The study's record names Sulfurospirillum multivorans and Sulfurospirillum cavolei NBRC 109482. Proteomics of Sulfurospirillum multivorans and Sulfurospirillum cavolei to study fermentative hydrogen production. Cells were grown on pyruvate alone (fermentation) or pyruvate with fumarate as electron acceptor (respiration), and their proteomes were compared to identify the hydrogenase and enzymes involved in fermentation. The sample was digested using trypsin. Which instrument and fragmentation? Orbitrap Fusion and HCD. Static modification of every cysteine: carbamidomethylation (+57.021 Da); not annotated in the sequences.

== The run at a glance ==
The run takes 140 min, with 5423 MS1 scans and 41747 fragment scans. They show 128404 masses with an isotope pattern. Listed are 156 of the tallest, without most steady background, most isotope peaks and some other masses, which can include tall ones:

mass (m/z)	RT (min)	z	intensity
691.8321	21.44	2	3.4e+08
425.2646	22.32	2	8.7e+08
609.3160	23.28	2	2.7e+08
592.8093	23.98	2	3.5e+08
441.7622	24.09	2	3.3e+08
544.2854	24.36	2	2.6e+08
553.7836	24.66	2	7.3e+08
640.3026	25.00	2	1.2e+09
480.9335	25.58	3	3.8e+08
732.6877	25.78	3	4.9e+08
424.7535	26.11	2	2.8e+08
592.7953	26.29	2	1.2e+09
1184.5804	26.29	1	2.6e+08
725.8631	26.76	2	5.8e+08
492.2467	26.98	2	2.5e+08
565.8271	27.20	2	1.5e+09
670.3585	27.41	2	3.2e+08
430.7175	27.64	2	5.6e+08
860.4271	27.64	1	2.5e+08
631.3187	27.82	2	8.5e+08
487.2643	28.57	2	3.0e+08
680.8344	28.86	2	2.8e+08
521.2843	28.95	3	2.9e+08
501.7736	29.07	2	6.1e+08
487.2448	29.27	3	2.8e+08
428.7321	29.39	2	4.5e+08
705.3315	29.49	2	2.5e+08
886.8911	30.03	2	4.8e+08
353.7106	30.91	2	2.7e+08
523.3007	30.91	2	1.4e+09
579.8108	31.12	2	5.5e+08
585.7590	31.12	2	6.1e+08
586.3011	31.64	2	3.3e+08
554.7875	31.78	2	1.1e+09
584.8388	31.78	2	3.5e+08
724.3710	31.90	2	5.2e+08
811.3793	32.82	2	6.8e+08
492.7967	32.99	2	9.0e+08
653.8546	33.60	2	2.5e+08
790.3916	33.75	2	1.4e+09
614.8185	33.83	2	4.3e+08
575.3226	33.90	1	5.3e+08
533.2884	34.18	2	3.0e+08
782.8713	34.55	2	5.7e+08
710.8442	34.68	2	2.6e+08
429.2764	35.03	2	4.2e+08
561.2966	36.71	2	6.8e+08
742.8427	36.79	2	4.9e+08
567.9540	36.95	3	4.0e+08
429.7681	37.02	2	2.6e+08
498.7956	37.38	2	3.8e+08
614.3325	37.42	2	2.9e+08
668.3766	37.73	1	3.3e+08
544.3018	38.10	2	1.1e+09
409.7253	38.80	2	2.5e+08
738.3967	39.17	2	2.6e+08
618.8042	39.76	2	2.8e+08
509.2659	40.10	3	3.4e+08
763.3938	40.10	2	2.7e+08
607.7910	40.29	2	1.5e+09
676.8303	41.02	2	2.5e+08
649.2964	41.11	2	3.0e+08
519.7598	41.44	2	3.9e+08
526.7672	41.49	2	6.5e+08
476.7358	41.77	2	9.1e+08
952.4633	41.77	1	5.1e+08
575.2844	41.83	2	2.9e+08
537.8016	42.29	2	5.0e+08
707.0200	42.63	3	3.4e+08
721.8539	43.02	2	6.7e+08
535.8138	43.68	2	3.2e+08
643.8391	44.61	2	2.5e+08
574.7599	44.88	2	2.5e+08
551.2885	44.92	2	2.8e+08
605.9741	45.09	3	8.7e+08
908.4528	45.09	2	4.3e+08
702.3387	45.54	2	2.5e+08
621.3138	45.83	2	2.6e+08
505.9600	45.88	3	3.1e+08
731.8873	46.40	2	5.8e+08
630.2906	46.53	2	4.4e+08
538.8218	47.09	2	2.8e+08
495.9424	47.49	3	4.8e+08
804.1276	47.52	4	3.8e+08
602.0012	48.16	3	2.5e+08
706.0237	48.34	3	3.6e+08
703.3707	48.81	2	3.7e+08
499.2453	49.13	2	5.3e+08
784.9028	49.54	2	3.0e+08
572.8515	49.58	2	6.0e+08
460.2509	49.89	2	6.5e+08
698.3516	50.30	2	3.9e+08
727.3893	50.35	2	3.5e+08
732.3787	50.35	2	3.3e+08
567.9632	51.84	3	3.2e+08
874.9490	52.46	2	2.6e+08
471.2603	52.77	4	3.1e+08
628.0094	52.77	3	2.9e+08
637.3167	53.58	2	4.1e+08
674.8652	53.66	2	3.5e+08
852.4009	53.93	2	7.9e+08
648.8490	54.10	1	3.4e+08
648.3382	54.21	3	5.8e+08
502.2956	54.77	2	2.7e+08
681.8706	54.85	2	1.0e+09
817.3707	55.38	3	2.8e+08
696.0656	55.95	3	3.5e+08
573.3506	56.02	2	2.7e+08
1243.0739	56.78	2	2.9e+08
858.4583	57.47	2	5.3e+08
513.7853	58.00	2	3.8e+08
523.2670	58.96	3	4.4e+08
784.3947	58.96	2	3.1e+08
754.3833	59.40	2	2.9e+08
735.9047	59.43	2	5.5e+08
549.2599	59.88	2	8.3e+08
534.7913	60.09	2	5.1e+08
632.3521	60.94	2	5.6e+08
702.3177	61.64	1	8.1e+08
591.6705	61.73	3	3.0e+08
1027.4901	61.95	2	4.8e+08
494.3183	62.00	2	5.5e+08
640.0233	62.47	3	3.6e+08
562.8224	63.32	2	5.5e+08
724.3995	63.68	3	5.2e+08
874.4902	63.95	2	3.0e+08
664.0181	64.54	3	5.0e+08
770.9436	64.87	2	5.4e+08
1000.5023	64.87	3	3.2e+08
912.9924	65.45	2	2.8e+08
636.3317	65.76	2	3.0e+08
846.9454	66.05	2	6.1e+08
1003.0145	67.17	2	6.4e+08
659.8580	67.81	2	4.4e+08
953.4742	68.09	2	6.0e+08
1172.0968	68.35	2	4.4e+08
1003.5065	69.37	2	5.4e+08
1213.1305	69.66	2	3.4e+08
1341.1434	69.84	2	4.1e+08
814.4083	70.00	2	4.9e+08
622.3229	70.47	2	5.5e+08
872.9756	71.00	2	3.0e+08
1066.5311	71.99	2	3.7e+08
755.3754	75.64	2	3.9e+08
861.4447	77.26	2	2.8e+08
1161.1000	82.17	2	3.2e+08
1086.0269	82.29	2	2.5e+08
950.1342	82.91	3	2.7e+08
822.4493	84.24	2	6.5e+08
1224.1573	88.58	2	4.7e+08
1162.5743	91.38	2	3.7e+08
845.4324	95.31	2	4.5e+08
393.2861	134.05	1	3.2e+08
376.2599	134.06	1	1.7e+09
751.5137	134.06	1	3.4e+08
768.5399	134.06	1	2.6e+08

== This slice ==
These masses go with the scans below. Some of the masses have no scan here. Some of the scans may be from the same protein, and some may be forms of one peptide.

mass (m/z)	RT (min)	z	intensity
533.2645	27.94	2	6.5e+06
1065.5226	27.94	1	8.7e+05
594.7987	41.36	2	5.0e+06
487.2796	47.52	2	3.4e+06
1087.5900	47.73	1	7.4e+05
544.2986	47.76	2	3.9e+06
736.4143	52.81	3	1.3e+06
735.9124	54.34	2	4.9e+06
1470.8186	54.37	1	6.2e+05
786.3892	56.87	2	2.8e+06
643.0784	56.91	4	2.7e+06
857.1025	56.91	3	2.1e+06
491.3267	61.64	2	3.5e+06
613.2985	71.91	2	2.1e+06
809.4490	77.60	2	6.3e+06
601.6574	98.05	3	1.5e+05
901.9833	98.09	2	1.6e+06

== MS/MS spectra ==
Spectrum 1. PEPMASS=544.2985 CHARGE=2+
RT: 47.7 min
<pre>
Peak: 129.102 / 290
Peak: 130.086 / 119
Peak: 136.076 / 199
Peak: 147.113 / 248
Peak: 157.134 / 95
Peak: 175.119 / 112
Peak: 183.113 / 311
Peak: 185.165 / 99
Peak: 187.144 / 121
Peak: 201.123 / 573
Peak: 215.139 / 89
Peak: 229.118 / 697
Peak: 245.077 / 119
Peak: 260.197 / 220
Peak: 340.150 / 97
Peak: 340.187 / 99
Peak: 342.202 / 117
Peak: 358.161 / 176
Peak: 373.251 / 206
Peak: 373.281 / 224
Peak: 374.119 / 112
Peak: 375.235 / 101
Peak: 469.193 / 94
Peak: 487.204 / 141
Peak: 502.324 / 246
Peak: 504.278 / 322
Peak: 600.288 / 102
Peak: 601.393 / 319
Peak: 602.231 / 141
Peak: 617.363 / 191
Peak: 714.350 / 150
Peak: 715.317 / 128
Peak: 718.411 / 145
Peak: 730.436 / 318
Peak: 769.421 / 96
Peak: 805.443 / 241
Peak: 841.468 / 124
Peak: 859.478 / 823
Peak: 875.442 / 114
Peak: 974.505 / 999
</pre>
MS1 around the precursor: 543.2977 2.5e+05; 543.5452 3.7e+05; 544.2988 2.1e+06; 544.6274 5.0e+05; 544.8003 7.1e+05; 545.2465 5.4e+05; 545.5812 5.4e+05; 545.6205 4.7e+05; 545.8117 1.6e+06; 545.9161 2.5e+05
Candidates, best first:
1. LDEEVELLK	0.99
Interpreted peaks: 129.102 is y(1)-H2O; 130.086 is y(1)-NH3; 147.113 is y(1); 201.123 is a(2); 229.118 is b(2); 245.077 is DE internal; 260.197 is y(2); 340.150 is b(3)-H2O; 342.202 is VEL internal; 358.161 is b(3); 373.281 is y(3); 374.119 is DEE internal; 469.193 is b(4)-H2O; 487.204 is b(4); 502.324 is y(4); 601.393 is y(5); 715.317 is b(6); 730.436 is y(6); 841.468 is y(7)-H2O; 859.478 is y(7); 974.505 is y(8)
Another precursor seems to contribute: MDKPLEISTIETVR [z=3] - 175.119 is y(1); 375.235 is y(3); 504.278 is y(4); 617.363 is y(5); 714.350 is b(6); 718.411 is y(6); 805.443 is y(7)

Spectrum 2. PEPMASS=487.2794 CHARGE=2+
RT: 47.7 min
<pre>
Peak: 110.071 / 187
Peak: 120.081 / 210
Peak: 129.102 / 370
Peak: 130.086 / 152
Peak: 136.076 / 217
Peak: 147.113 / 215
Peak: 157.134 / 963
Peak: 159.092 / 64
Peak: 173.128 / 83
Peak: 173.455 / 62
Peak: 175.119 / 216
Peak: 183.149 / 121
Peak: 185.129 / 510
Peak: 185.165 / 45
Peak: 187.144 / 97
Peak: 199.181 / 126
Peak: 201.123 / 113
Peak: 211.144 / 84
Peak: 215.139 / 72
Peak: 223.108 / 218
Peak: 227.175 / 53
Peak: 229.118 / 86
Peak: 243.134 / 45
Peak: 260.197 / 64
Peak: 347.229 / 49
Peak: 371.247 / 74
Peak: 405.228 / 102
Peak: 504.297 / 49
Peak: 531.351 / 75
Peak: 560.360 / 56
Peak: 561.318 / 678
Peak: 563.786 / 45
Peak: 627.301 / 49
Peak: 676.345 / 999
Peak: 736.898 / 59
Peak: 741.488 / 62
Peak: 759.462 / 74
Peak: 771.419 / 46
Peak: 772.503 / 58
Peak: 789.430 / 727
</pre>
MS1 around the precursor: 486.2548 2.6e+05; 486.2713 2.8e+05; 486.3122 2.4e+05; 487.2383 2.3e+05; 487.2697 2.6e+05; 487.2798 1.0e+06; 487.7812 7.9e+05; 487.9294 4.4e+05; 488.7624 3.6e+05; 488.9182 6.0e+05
Candidates, best first:
1. ALIDGVMVR	0.99
Interpreted peaks: 157.134 is a(2); 175.119 is y(1); 185.129 is b(2); 199.181 is LI-CO internal; 201.123 is ID-CO internal; 227.175 is LI internal; 229.118 is ID internal; 405.228 is y(3); 504.297 is y(4); 561.318 is y(5); 676.345 is y(6); 771.419 is y(7)-H2O; 789.430 is y(7)

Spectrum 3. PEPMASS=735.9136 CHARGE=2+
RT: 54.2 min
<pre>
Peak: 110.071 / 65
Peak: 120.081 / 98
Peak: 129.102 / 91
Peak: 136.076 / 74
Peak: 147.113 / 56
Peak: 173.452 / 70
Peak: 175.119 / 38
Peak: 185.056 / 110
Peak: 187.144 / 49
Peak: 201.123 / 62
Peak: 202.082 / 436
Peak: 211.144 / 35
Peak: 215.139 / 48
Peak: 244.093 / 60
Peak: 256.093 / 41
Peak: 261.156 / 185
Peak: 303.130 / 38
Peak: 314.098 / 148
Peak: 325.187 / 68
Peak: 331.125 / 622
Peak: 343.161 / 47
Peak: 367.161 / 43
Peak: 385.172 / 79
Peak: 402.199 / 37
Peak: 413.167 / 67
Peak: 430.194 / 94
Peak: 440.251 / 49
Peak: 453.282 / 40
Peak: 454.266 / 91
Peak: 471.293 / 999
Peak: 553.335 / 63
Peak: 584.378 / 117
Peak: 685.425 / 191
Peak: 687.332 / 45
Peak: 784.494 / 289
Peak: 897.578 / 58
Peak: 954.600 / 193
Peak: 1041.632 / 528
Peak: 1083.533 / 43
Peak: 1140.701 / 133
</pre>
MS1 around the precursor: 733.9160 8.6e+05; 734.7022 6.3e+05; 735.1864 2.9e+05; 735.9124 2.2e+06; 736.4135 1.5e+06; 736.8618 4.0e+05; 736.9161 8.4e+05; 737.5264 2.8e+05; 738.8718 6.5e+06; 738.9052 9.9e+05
Candidates, best first:
1. SNEVSGIVTLPINK	0.99
Interpreted peaks: 129.102 is y(1)-H2O; 147.113 is y(1); 185.056 is b(2)-NH3; 187.144 is TL-CO internal; 201.123 is VT internal; 202.082 is b(2); 211.144 is LP internal; 215.139 is TL internal; 244.093 is NE internal; 261.156 is y(2); 303.130 is a(3); 314.098 is b(3)-NH3; 325.187 is PIN internal; 331.125 is b(3); 343.161 is NEV internal; 402.199 is a(4); 413.167 is b(4)-NH3; 430.194 is b(4); 453.282 is y(4)-H2O; 454.266 is y(4)-NH3; 471.293 is y(4); 584.378 is y(5); 685.425 is y(6); 687.332 is b(7); 784.494 is y(7); 897.578 is y(8); 954.600 is y(9); 1041.632 is y(10); 1140.701 is y(11)

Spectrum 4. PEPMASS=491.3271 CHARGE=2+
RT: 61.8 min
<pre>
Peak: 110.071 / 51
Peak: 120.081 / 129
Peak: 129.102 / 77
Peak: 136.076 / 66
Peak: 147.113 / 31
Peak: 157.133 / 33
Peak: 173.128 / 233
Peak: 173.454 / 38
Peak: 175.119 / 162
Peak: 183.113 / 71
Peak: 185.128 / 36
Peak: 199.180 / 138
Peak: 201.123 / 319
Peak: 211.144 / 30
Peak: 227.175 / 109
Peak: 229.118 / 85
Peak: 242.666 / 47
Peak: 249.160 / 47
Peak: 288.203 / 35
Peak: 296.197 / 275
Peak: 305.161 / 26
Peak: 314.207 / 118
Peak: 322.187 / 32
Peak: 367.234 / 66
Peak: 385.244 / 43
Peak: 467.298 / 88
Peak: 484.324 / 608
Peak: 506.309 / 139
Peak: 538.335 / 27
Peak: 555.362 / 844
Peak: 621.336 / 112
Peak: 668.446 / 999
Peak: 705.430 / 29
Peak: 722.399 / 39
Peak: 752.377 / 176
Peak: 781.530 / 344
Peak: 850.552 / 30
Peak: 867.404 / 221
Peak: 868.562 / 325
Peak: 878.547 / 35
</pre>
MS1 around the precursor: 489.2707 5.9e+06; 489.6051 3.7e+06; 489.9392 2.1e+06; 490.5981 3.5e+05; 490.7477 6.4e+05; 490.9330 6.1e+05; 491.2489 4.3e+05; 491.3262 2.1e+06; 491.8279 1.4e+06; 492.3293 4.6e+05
Candidates, best first:
1. LSILAPLVR	0.99
Interpreted peaks: 157.133 is LA-CO internal; 173.128 is a(2); 175.119 is y(1); 183.113 is b(2)-H2O; 185.128 is LA internal; 199.180 is IL-CO internal; 201.123 is b(2); 211.144 is PL internal; 227.175 is IL internal; 242.666 is y(4)(2+); 296.197 is b(3)-H2O; 314.207 is b(3); 385.244 is SILA internal; 467.298 is y(4)-NH3; 484.324 is y(4); 538.335 is y(5)-NH3; 555.362 is y(5); 668.446 is y(6); 781.530 is y(7); 850.552 is y(8)-H2O; 868.562 is y(8)
Another precursor seems to contribute: IDMDAIFR [z=2] - 229.118 is b(2); 322.187 is y(2); 506.309 is y(4); 621.336 is y(5); 752.377 is y(6); 867.404 is y(7)

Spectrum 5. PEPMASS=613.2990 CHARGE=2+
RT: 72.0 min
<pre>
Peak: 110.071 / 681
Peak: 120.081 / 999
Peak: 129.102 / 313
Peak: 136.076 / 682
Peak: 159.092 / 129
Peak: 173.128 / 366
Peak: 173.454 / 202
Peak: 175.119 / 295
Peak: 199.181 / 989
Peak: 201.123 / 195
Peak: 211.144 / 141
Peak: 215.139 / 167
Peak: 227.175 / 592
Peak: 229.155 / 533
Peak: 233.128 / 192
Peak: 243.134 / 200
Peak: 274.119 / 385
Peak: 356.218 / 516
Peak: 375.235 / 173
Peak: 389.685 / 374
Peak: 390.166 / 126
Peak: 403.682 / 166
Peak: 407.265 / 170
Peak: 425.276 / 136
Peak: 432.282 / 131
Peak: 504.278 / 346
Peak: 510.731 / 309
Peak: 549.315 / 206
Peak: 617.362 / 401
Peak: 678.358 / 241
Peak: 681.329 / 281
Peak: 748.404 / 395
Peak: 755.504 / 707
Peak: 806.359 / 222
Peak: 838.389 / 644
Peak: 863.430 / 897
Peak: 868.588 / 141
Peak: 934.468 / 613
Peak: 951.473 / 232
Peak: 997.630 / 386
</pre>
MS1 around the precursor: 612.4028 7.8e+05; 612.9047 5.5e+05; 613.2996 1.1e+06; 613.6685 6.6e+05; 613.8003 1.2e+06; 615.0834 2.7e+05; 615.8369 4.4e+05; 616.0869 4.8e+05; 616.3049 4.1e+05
Candidates, best first:
1. GSFADMIESLR	0.99
Interpreted peaks: 120.081 is imm F; 175.119 is y(1); 274.119 is b(3)-H2O; 375.235 is y(3); 504.278 is y(4); 617.362 is y(5); 748.404 is y(6); 863.430 is y(7); 934.468 is y(8)
Another precursor seems to contribute: IIEIPLITIAK [z=2] - 227.175 is b(2); 356.218 is b(3); 432.282 is y(4); 755.504 is y(7); 868.588 is y(8); 997.630 is y(9)

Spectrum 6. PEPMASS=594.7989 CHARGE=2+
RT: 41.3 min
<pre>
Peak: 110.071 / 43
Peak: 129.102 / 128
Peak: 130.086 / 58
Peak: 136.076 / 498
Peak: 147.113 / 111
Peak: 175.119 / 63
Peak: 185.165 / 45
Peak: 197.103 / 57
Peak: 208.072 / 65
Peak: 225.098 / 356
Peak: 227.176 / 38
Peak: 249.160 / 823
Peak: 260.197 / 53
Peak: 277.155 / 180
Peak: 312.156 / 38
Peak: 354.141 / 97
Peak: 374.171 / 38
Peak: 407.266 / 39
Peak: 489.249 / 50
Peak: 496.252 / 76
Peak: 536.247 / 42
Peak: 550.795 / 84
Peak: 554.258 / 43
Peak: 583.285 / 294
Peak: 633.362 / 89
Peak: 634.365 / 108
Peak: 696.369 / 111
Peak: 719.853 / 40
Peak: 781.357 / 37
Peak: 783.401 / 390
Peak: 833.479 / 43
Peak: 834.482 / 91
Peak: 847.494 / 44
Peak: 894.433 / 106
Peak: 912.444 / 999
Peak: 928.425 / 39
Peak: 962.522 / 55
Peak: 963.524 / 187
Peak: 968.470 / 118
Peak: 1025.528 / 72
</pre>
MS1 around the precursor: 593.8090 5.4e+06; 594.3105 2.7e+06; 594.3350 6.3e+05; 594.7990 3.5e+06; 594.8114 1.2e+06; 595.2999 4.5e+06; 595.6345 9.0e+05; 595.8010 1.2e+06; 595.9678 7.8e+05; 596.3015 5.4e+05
Candidates, best first:
1. YIESLSSYAR	0.99
Interpreted peaks: 136.076 is imm Y; 175.119 is y(1); 249.160 is a(2); 277.155 is b(2); 496.252 is y(4); 583.285 is y(5); 696.369 is y(6); 783.401 is y(7); 894.433 is y(8)-H2O; 912.444 is y(8); 1025.528 is y(9)
Another precursor seems to contribute: SHESLPEFLK [z=2] - 147.113 is y(1); 225.098 is b(2); 260.197 is y(2); 354.141 is b(3); 407.266 is y(3); 554.258 is b(5); 633.362 is y(5); 833.479 is y(7); 962.522 is y(8)

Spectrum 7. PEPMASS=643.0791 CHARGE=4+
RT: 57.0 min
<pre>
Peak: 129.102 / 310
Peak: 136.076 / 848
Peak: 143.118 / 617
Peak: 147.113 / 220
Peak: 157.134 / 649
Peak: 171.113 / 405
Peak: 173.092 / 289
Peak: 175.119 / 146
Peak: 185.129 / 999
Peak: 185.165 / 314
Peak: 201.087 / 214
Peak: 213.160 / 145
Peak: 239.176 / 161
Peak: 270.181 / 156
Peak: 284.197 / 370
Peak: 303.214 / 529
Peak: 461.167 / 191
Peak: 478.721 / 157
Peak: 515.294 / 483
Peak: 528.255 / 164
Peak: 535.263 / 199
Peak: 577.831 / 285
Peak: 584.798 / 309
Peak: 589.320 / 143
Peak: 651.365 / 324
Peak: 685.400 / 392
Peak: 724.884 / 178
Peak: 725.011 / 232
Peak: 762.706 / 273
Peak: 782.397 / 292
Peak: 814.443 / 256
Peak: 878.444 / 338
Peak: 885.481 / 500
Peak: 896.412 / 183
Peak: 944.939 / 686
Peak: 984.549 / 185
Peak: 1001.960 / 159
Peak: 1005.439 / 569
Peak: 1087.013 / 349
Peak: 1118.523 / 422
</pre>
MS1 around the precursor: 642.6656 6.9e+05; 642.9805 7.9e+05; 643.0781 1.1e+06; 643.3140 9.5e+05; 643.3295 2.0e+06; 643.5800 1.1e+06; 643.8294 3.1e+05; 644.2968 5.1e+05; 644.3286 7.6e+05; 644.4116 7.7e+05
Candidates, best first:
1. IAVLGLNPHAGDHGVIGDEDAEIEK	0.90
Interpreted peaks: 129.102 is y(1)-H2O; 147.113 is y(1); 157.134 is a(2); 185.129 is b(2); 270.181 is VLG internal; 284.197 is b(3); 589.320 is y(5); 725.011 is y(21)(3+); 762.706 is y(22)(3+); 896.412 is y(17)(2+); 944.939 is y(18)(2+); 1001.960 is y(19)(2+); 1005.439 is y(9); 1087.013 is y(21)(2+); 1118.523 is y(10)
Another precursor seems to contribute: EAYDM(ox)FGLVAEGLPDKR [z=3] - 175.119 is y(1); 201.087 is b(2); 303.214 is y(2); 515.294 is y(4); 685.400 is y(6); 814.443 is y(7); 885.481 is y(8); 984.549 is y(9)

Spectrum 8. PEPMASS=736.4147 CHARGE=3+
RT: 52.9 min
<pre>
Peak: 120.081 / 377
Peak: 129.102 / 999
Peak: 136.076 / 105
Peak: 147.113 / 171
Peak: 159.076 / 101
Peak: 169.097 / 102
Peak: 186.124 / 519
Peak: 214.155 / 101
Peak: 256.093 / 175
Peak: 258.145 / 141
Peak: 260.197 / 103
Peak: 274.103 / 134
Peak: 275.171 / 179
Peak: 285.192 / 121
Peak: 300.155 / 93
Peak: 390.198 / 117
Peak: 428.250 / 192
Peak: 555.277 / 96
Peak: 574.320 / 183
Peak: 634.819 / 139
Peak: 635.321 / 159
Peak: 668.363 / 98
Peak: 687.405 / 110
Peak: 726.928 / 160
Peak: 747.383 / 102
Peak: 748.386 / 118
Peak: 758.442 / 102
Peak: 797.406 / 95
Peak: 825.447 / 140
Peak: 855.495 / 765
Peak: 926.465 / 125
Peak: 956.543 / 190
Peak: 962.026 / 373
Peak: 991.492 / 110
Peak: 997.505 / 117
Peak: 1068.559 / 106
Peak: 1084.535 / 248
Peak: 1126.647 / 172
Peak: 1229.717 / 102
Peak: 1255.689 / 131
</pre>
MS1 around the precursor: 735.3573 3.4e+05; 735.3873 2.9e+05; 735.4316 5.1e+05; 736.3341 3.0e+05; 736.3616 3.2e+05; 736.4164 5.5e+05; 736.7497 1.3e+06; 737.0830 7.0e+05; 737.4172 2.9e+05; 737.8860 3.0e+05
Candidates, best first:
1. VGKPDVDKIEGLTPAIAIDQK	0.99
Interpreted peaks: 129.102 is a(2); 147.113 is y(1); 169.097 is PA internal; 186.124 is GK internal; 258.145 is y(2)-NH3; 275.171 is y(2); 285.192 is b(3); 300.155 is IEG internal; 390.198 is y(3); 428.250 is y(8)(2+); 555.277 is PDVDK internal; 574.320 is y(5); 668.363 is b(13)-NH3(2+); 687.405 is y(6); 758.442 is y(7); 855.495 is y(8); 956.543 is y(9); 962.026 is y(18)(2+); 1126.647 is y(11); 1255.689 is y(12)

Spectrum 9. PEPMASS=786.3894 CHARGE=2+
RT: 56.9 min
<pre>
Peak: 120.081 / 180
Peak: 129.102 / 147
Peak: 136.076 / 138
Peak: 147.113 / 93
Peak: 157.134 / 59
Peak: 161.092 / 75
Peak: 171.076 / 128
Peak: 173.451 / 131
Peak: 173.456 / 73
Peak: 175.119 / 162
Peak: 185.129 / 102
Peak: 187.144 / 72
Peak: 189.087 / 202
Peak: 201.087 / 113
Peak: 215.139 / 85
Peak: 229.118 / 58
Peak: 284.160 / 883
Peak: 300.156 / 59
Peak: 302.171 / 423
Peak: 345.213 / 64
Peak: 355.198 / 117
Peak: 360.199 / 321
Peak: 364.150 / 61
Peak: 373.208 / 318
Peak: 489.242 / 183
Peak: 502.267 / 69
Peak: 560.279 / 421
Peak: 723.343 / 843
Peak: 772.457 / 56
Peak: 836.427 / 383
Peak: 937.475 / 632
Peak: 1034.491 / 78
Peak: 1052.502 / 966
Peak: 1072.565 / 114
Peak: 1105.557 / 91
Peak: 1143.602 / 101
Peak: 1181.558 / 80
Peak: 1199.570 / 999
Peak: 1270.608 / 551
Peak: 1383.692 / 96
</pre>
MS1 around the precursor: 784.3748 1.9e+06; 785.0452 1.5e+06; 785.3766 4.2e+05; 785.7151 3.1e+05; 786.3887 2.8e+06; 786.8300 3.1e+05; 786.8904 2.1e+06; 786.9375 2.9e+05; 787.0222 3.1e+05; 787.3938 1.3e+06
Candidates, best first:
1. STLAFDTLYAEGQR	0.99
Interpreted peaks: 120.081 is imm F; 136.076 is imm Y; 157.134 is LA-CO internal; 161.092 is a(2); 171.076 is b(2)-H2O; 175.119 is y(1); 185.129 is LA internal; 187.144 is TL-CO internal; 189.087 is b(2); 201.087 is AE internal; 215.139 is TL internal; 284.160 is b(3)-H2O; 302.171 is b(3); 345.213 is a(4); 355.198 is b(4)-H2O; 360.199 is y(3); 364.150 is FDT internal; 373.208 is b(4); 489.242 is y(4); 502.267 is b(5)-H2O; 560.279 is y(5); 723.343 is y(6); 836.427 is y(7); 937.475 is y(8); 1034.491 is y(9)-H2O; 1052.502 is y(9); 1181.558 is y(10)-H2O; 1199.570 is y(10); 1270.608 is y(11); 1383.692 is y(12)

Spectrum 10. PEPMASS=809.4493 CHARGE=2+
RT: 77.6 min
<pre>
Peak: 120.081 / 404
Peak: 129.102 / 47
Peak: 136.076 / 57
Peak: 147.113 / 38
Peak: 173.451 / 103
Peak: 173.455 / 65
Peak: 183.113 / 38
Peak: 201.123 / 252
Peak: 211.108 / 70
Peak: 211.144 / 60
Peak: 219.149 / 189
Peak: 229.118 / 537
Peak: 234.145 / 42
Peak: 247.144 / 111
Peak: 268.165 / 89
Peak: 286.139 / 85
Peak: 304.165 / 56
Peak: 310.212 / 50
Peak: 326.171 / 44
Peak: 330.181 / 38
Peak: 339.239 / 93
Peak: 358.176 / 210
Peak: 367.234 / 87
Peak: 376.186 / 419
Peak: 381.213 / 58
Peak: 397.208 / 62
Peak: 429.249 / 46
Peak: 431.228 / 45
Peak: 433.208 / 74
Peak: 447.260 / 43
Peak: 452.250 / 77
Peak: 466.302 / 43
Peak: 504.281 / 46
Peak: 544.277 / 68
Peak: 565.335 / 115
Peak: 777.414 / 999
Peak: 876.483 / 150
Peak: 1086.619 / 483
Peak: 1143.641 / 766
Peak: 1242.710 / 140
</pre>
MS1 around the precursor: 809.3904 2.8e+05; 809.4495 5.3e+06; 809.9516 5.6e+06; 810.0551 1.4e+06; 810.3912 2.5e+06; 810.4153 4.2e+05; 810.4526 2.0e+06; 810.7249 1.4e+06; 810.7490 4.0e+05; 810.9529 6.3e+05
Candidates, best first:
1. EVFVGPLVPDIAFSK	0.99
Interpreted peaks: 120.081 is imm F; 129.102 is y(1)-H2O; 147.113 is y(1); 201.123 is a(2); 211.108 is b(2)-H2O; 211.144 is PL internal; 219.149 is VF-CO internal; 229.118 is b(2); 234.145 is y(2); 247.144 is VF internal; 268.165 is GPL internal; 304.165 is FVG internal; 310.212 is PLV internal; 326.171 is PDI internal; 358.176 is b(3)-H2O; 367.234 is VGPL internal; 376.186 is b(3); 381.213 is y(3); 397.208 is PDIA internal; 452.250 is y(4); 544.277 is PDIAF internal; 565.335 is y(5); 777.414 is y(7); 876.483 is y(8); 1086.619 is y(10); 1143.641 is y(11); 1242.710 is y(12)

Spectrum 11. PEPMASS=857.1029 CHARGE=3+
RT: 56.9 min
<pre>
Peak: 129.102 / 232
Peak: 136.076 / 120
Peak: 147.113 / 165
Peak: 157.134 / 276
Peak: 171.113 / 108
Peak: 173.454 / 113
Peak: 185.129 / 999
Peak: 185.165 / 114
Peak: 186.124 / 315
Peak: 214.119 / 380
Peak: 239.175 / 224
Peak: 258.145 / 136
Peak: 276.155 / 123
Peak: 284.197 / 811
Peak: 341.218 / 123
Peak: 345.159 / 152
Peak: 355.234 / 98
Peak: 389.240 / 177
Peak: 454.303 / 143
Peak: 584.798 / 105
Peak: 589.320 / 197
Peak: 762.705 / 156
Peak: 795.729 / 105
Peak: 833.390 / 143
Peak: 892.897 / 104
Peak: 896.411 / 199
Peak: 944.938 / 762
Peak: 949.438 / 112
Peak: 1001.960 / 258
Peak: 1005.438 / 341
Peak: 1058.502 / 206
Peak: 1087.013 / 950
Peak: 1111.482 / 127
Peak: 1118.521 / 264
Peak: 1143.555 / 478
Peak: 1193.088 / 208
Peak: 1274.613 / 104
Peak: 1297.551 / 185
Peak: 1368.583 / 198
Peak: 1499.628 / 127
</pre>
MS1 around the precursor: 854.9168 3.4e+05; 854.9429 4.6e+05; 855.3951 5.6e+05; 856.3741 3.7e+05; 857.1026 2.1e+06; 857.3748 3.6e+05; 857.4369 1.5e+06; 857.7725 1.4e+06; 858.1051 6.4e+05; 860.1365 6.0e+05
Same neutral mass as scan 7, in a different charge state and at about the same time. Recurring here: scan 7's y(5), y(9), y(10), y(17)(2+), y(18)(2+), y(19)(2+), y(21)(2+) and y(22)(3+).
Candidates, best first:
1. IAVLGLNPHAGDHGVIGDEDAEIEK	0.99
Interpreted peaks: 129.102 is y(1)-H2O; 147.113 is y(1); 157.134 is a(2); 171.113 is AV internal; 185.129 is b(2); 258.145 is y(2)-H2O; 276.155 is y(2); 284.197 is b(3); 341.218 is AVLG internal; 389.240 is y(3); 454.303 is b(5); 589.320 is y(5); 762.705 is y(22)(3+); 795.729 is y(23)(3+); 833.390 is y(7); 896.411 is y(17)(2+); 944.938 is y(18)(2+); 1001.960 is y(19)(2+); 1005.438 is y(9); 1058.502 is y(20)(2+); 1087.013 is y(21)(2+); 1118.521 is y(10); 1143.555 is y(22)(2+); 1193.088 is y(23)(2+); 1274.613 is y(12)

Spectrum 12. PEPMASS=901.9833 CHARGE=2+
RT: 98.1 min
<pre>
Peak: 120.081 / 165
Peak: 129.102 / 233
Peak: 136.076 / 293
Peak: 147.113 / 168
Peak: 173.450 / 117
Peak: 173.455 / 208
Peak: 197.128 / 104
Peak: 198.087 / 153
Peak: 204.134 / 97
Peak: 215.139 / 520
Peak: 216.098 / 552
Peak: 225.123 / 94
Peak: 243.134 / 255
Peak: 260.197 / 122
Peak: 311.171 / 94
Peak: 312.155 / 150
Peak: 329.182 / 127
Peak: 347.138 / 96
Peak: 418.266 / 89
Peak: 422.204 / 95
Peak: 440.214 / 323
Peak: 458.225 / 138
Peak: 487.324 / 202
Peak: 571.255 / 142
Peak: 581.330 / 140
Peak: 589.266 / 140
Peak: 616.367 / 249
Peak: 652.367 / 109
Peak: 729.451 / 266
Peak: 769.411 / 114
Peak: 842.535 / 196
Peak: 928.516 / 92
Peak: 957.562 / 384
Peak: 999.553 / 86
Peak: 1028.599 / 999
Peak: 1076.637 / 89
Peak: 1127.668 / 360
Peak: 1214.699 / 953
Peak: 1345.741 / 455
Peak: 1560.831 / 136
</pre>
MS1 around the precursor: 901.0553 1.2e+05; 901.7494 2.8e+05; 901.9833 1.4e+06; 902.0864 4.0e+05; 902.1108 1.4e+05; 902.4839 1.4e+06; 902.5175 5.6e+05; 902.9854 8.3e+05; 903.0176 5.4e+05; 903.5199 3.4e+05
Candidates, best first:
1. EISQMSVADIIEQVLK	0.99
Interpreted peaks: 129.102 is y(1)-H2O; 147.113 is y(1); 198.087 is SQ-H2O internal; 215.139 is a(2); 216.098 is SQ internal; 225.123 is b(2)-H2O; 243.134 is b(2); 260.197 is y(2); 311.171 is ISQ-H2O internal; 312.155 is b(3)-H2O; 329.182 is ISQ internal; 347.138 is SQM internal; 440.214 is b(4)-H2O; 458.225 is b(4); 487.324 is y(4); 571.255 is b(5)-H2O; 589.266 is b(5); 616.367 is y(5); 729.451 is y(6); 842.535 is y(7); 957.562 is y(8); 1028.599 is y(9); 1127.668 is y(10); 1214.699 is y(11); 1345.741 is y(12); 1560.831 is y(14)

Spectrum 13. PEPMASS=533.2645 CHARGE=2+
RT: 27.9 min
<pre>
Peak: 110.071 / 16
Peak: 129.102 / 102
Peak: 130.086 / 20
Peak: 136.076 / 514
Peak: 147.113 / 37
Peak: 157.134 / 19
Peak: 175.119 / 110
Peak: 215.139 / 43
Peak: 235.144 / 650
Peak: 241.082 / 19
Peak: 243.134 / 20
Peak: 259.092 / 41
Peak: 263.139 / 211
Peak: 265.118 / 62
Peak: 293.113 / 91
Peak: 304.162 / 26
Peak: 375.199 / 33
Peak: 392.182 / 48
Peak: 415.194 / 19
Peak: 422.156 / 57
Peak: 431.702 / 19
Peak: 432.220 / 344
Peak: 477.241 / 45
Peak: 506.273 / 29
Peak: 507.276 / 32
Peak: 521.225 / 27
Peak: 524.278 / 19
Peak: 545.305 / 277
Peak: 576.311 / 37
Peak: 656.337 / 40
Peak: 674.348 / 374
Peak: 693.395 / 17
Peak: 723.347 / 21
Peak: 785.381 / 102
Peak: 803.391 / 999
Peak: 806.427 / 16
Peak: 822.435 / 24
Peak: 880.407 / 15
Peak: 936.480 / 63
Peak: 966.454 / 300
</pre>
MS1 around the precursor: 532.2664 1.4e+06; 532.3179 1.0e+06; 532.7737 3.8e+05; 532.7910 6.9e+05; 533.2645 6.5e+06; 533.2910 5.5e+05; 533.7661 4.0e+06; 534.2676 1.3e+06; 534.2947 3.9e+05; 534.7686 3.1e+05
Candidates, best first:
1. VYEELGAER	0.99
Interpreted peaks: 136.076 is imm Y; 175.119 is y(1); 215.139 is EL-CO internal; 235.144 is a(2); 241.082 is EE-H2O internal; 243.134 is EL internal; 259.092 is EE internal; 263.139 is b(2); 265.118 is YE-CO internal; 293.113 is YE internal; 304.162 is y(2); 375.199 is y(3); 392.182 is b(3); 415.194 is y(4)-NH3; 422.156 is YEE internal; 432.220 is y(4); 521.225 is b(4); 545.305 is y(5); 656.337 is y(6)-H2O; 674.348 is y(6); 785.381 is y(7)-H2O; 803.391 is y(7); 966.454 is y(8)

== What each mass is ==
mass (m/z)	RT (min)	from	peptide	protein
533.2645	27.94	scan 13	VYEELGAER	pdxA
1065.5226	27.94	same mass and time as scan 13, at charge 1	VYEELGAER	pdxA
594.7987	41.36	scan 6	YIESLSSYAR	UvrABC system protein A (A0AA86AM10)
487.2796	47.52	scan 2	ALIDGVMVR	UvrABC system protein A (A0AA86AM10)
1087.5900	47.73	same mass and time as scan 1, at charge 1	LDEEVELLK	UvrABC system protein A (A0AA86AM10)
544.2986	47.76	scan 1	LDEEVELLK	UvrABC system protein A (A0AA86AM10)
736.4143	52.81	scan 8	VGKPDVDKIEGLTPAIAIDQK	UvrABC system protein A (A0AA86AM10)
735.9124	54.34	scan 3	SNEVSGIVTLPINK	pdxA
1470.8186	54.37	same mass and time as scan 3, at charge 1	SNEVSGIVTLPINK	pdxA
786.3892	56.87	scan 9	STLAFDTLYAEGQR	UvrABC system protein A (A0AA86AM10)
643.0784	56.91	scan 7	IAVLGLNPHAGDHGVIGDEDAEIEK	pdxA
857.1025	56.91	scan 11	IAVLGLNPHAGDHGVIGDEDAEIEK	pdxA
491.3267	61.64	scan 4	LSILAPLVR	UvrABC system protein A (A0AA86AM10)
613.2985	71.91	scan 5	GSFADMIESLR	UvrABC system protein A (A0AA86AM10)
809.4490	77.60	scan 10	EVFVGPLVPDIAFSK	pdxA
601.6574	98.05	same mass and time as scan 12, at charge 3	EISQMSVADIIEQVLK	UvrABC system protein A (A0AA86AM10)
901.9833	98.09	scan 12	EISQMSVADIIEQVLK	UvrABC system protein A (A0AA86AM10)

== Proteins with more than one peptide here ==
- Scans 1, 2, 4, 5, 6, 8, 9 and 12: 8 peptides of UvrABC system protein A (SMUL_0729, A0AA86AM10). These scans cover residues 36-49, 51-60, 66-86, 124-139, 146-154, 158-168 and 175-192 of its 940 residues.
- Scans 3, 7, 10, 11 and 13: 4 peptides of 4-hydroxythreonine-4-phosphate dehydrogenase (pdxA, A0AA86ALY5). These scans cover residues 93-106, 170-203 and 215-229 of its 312 residues.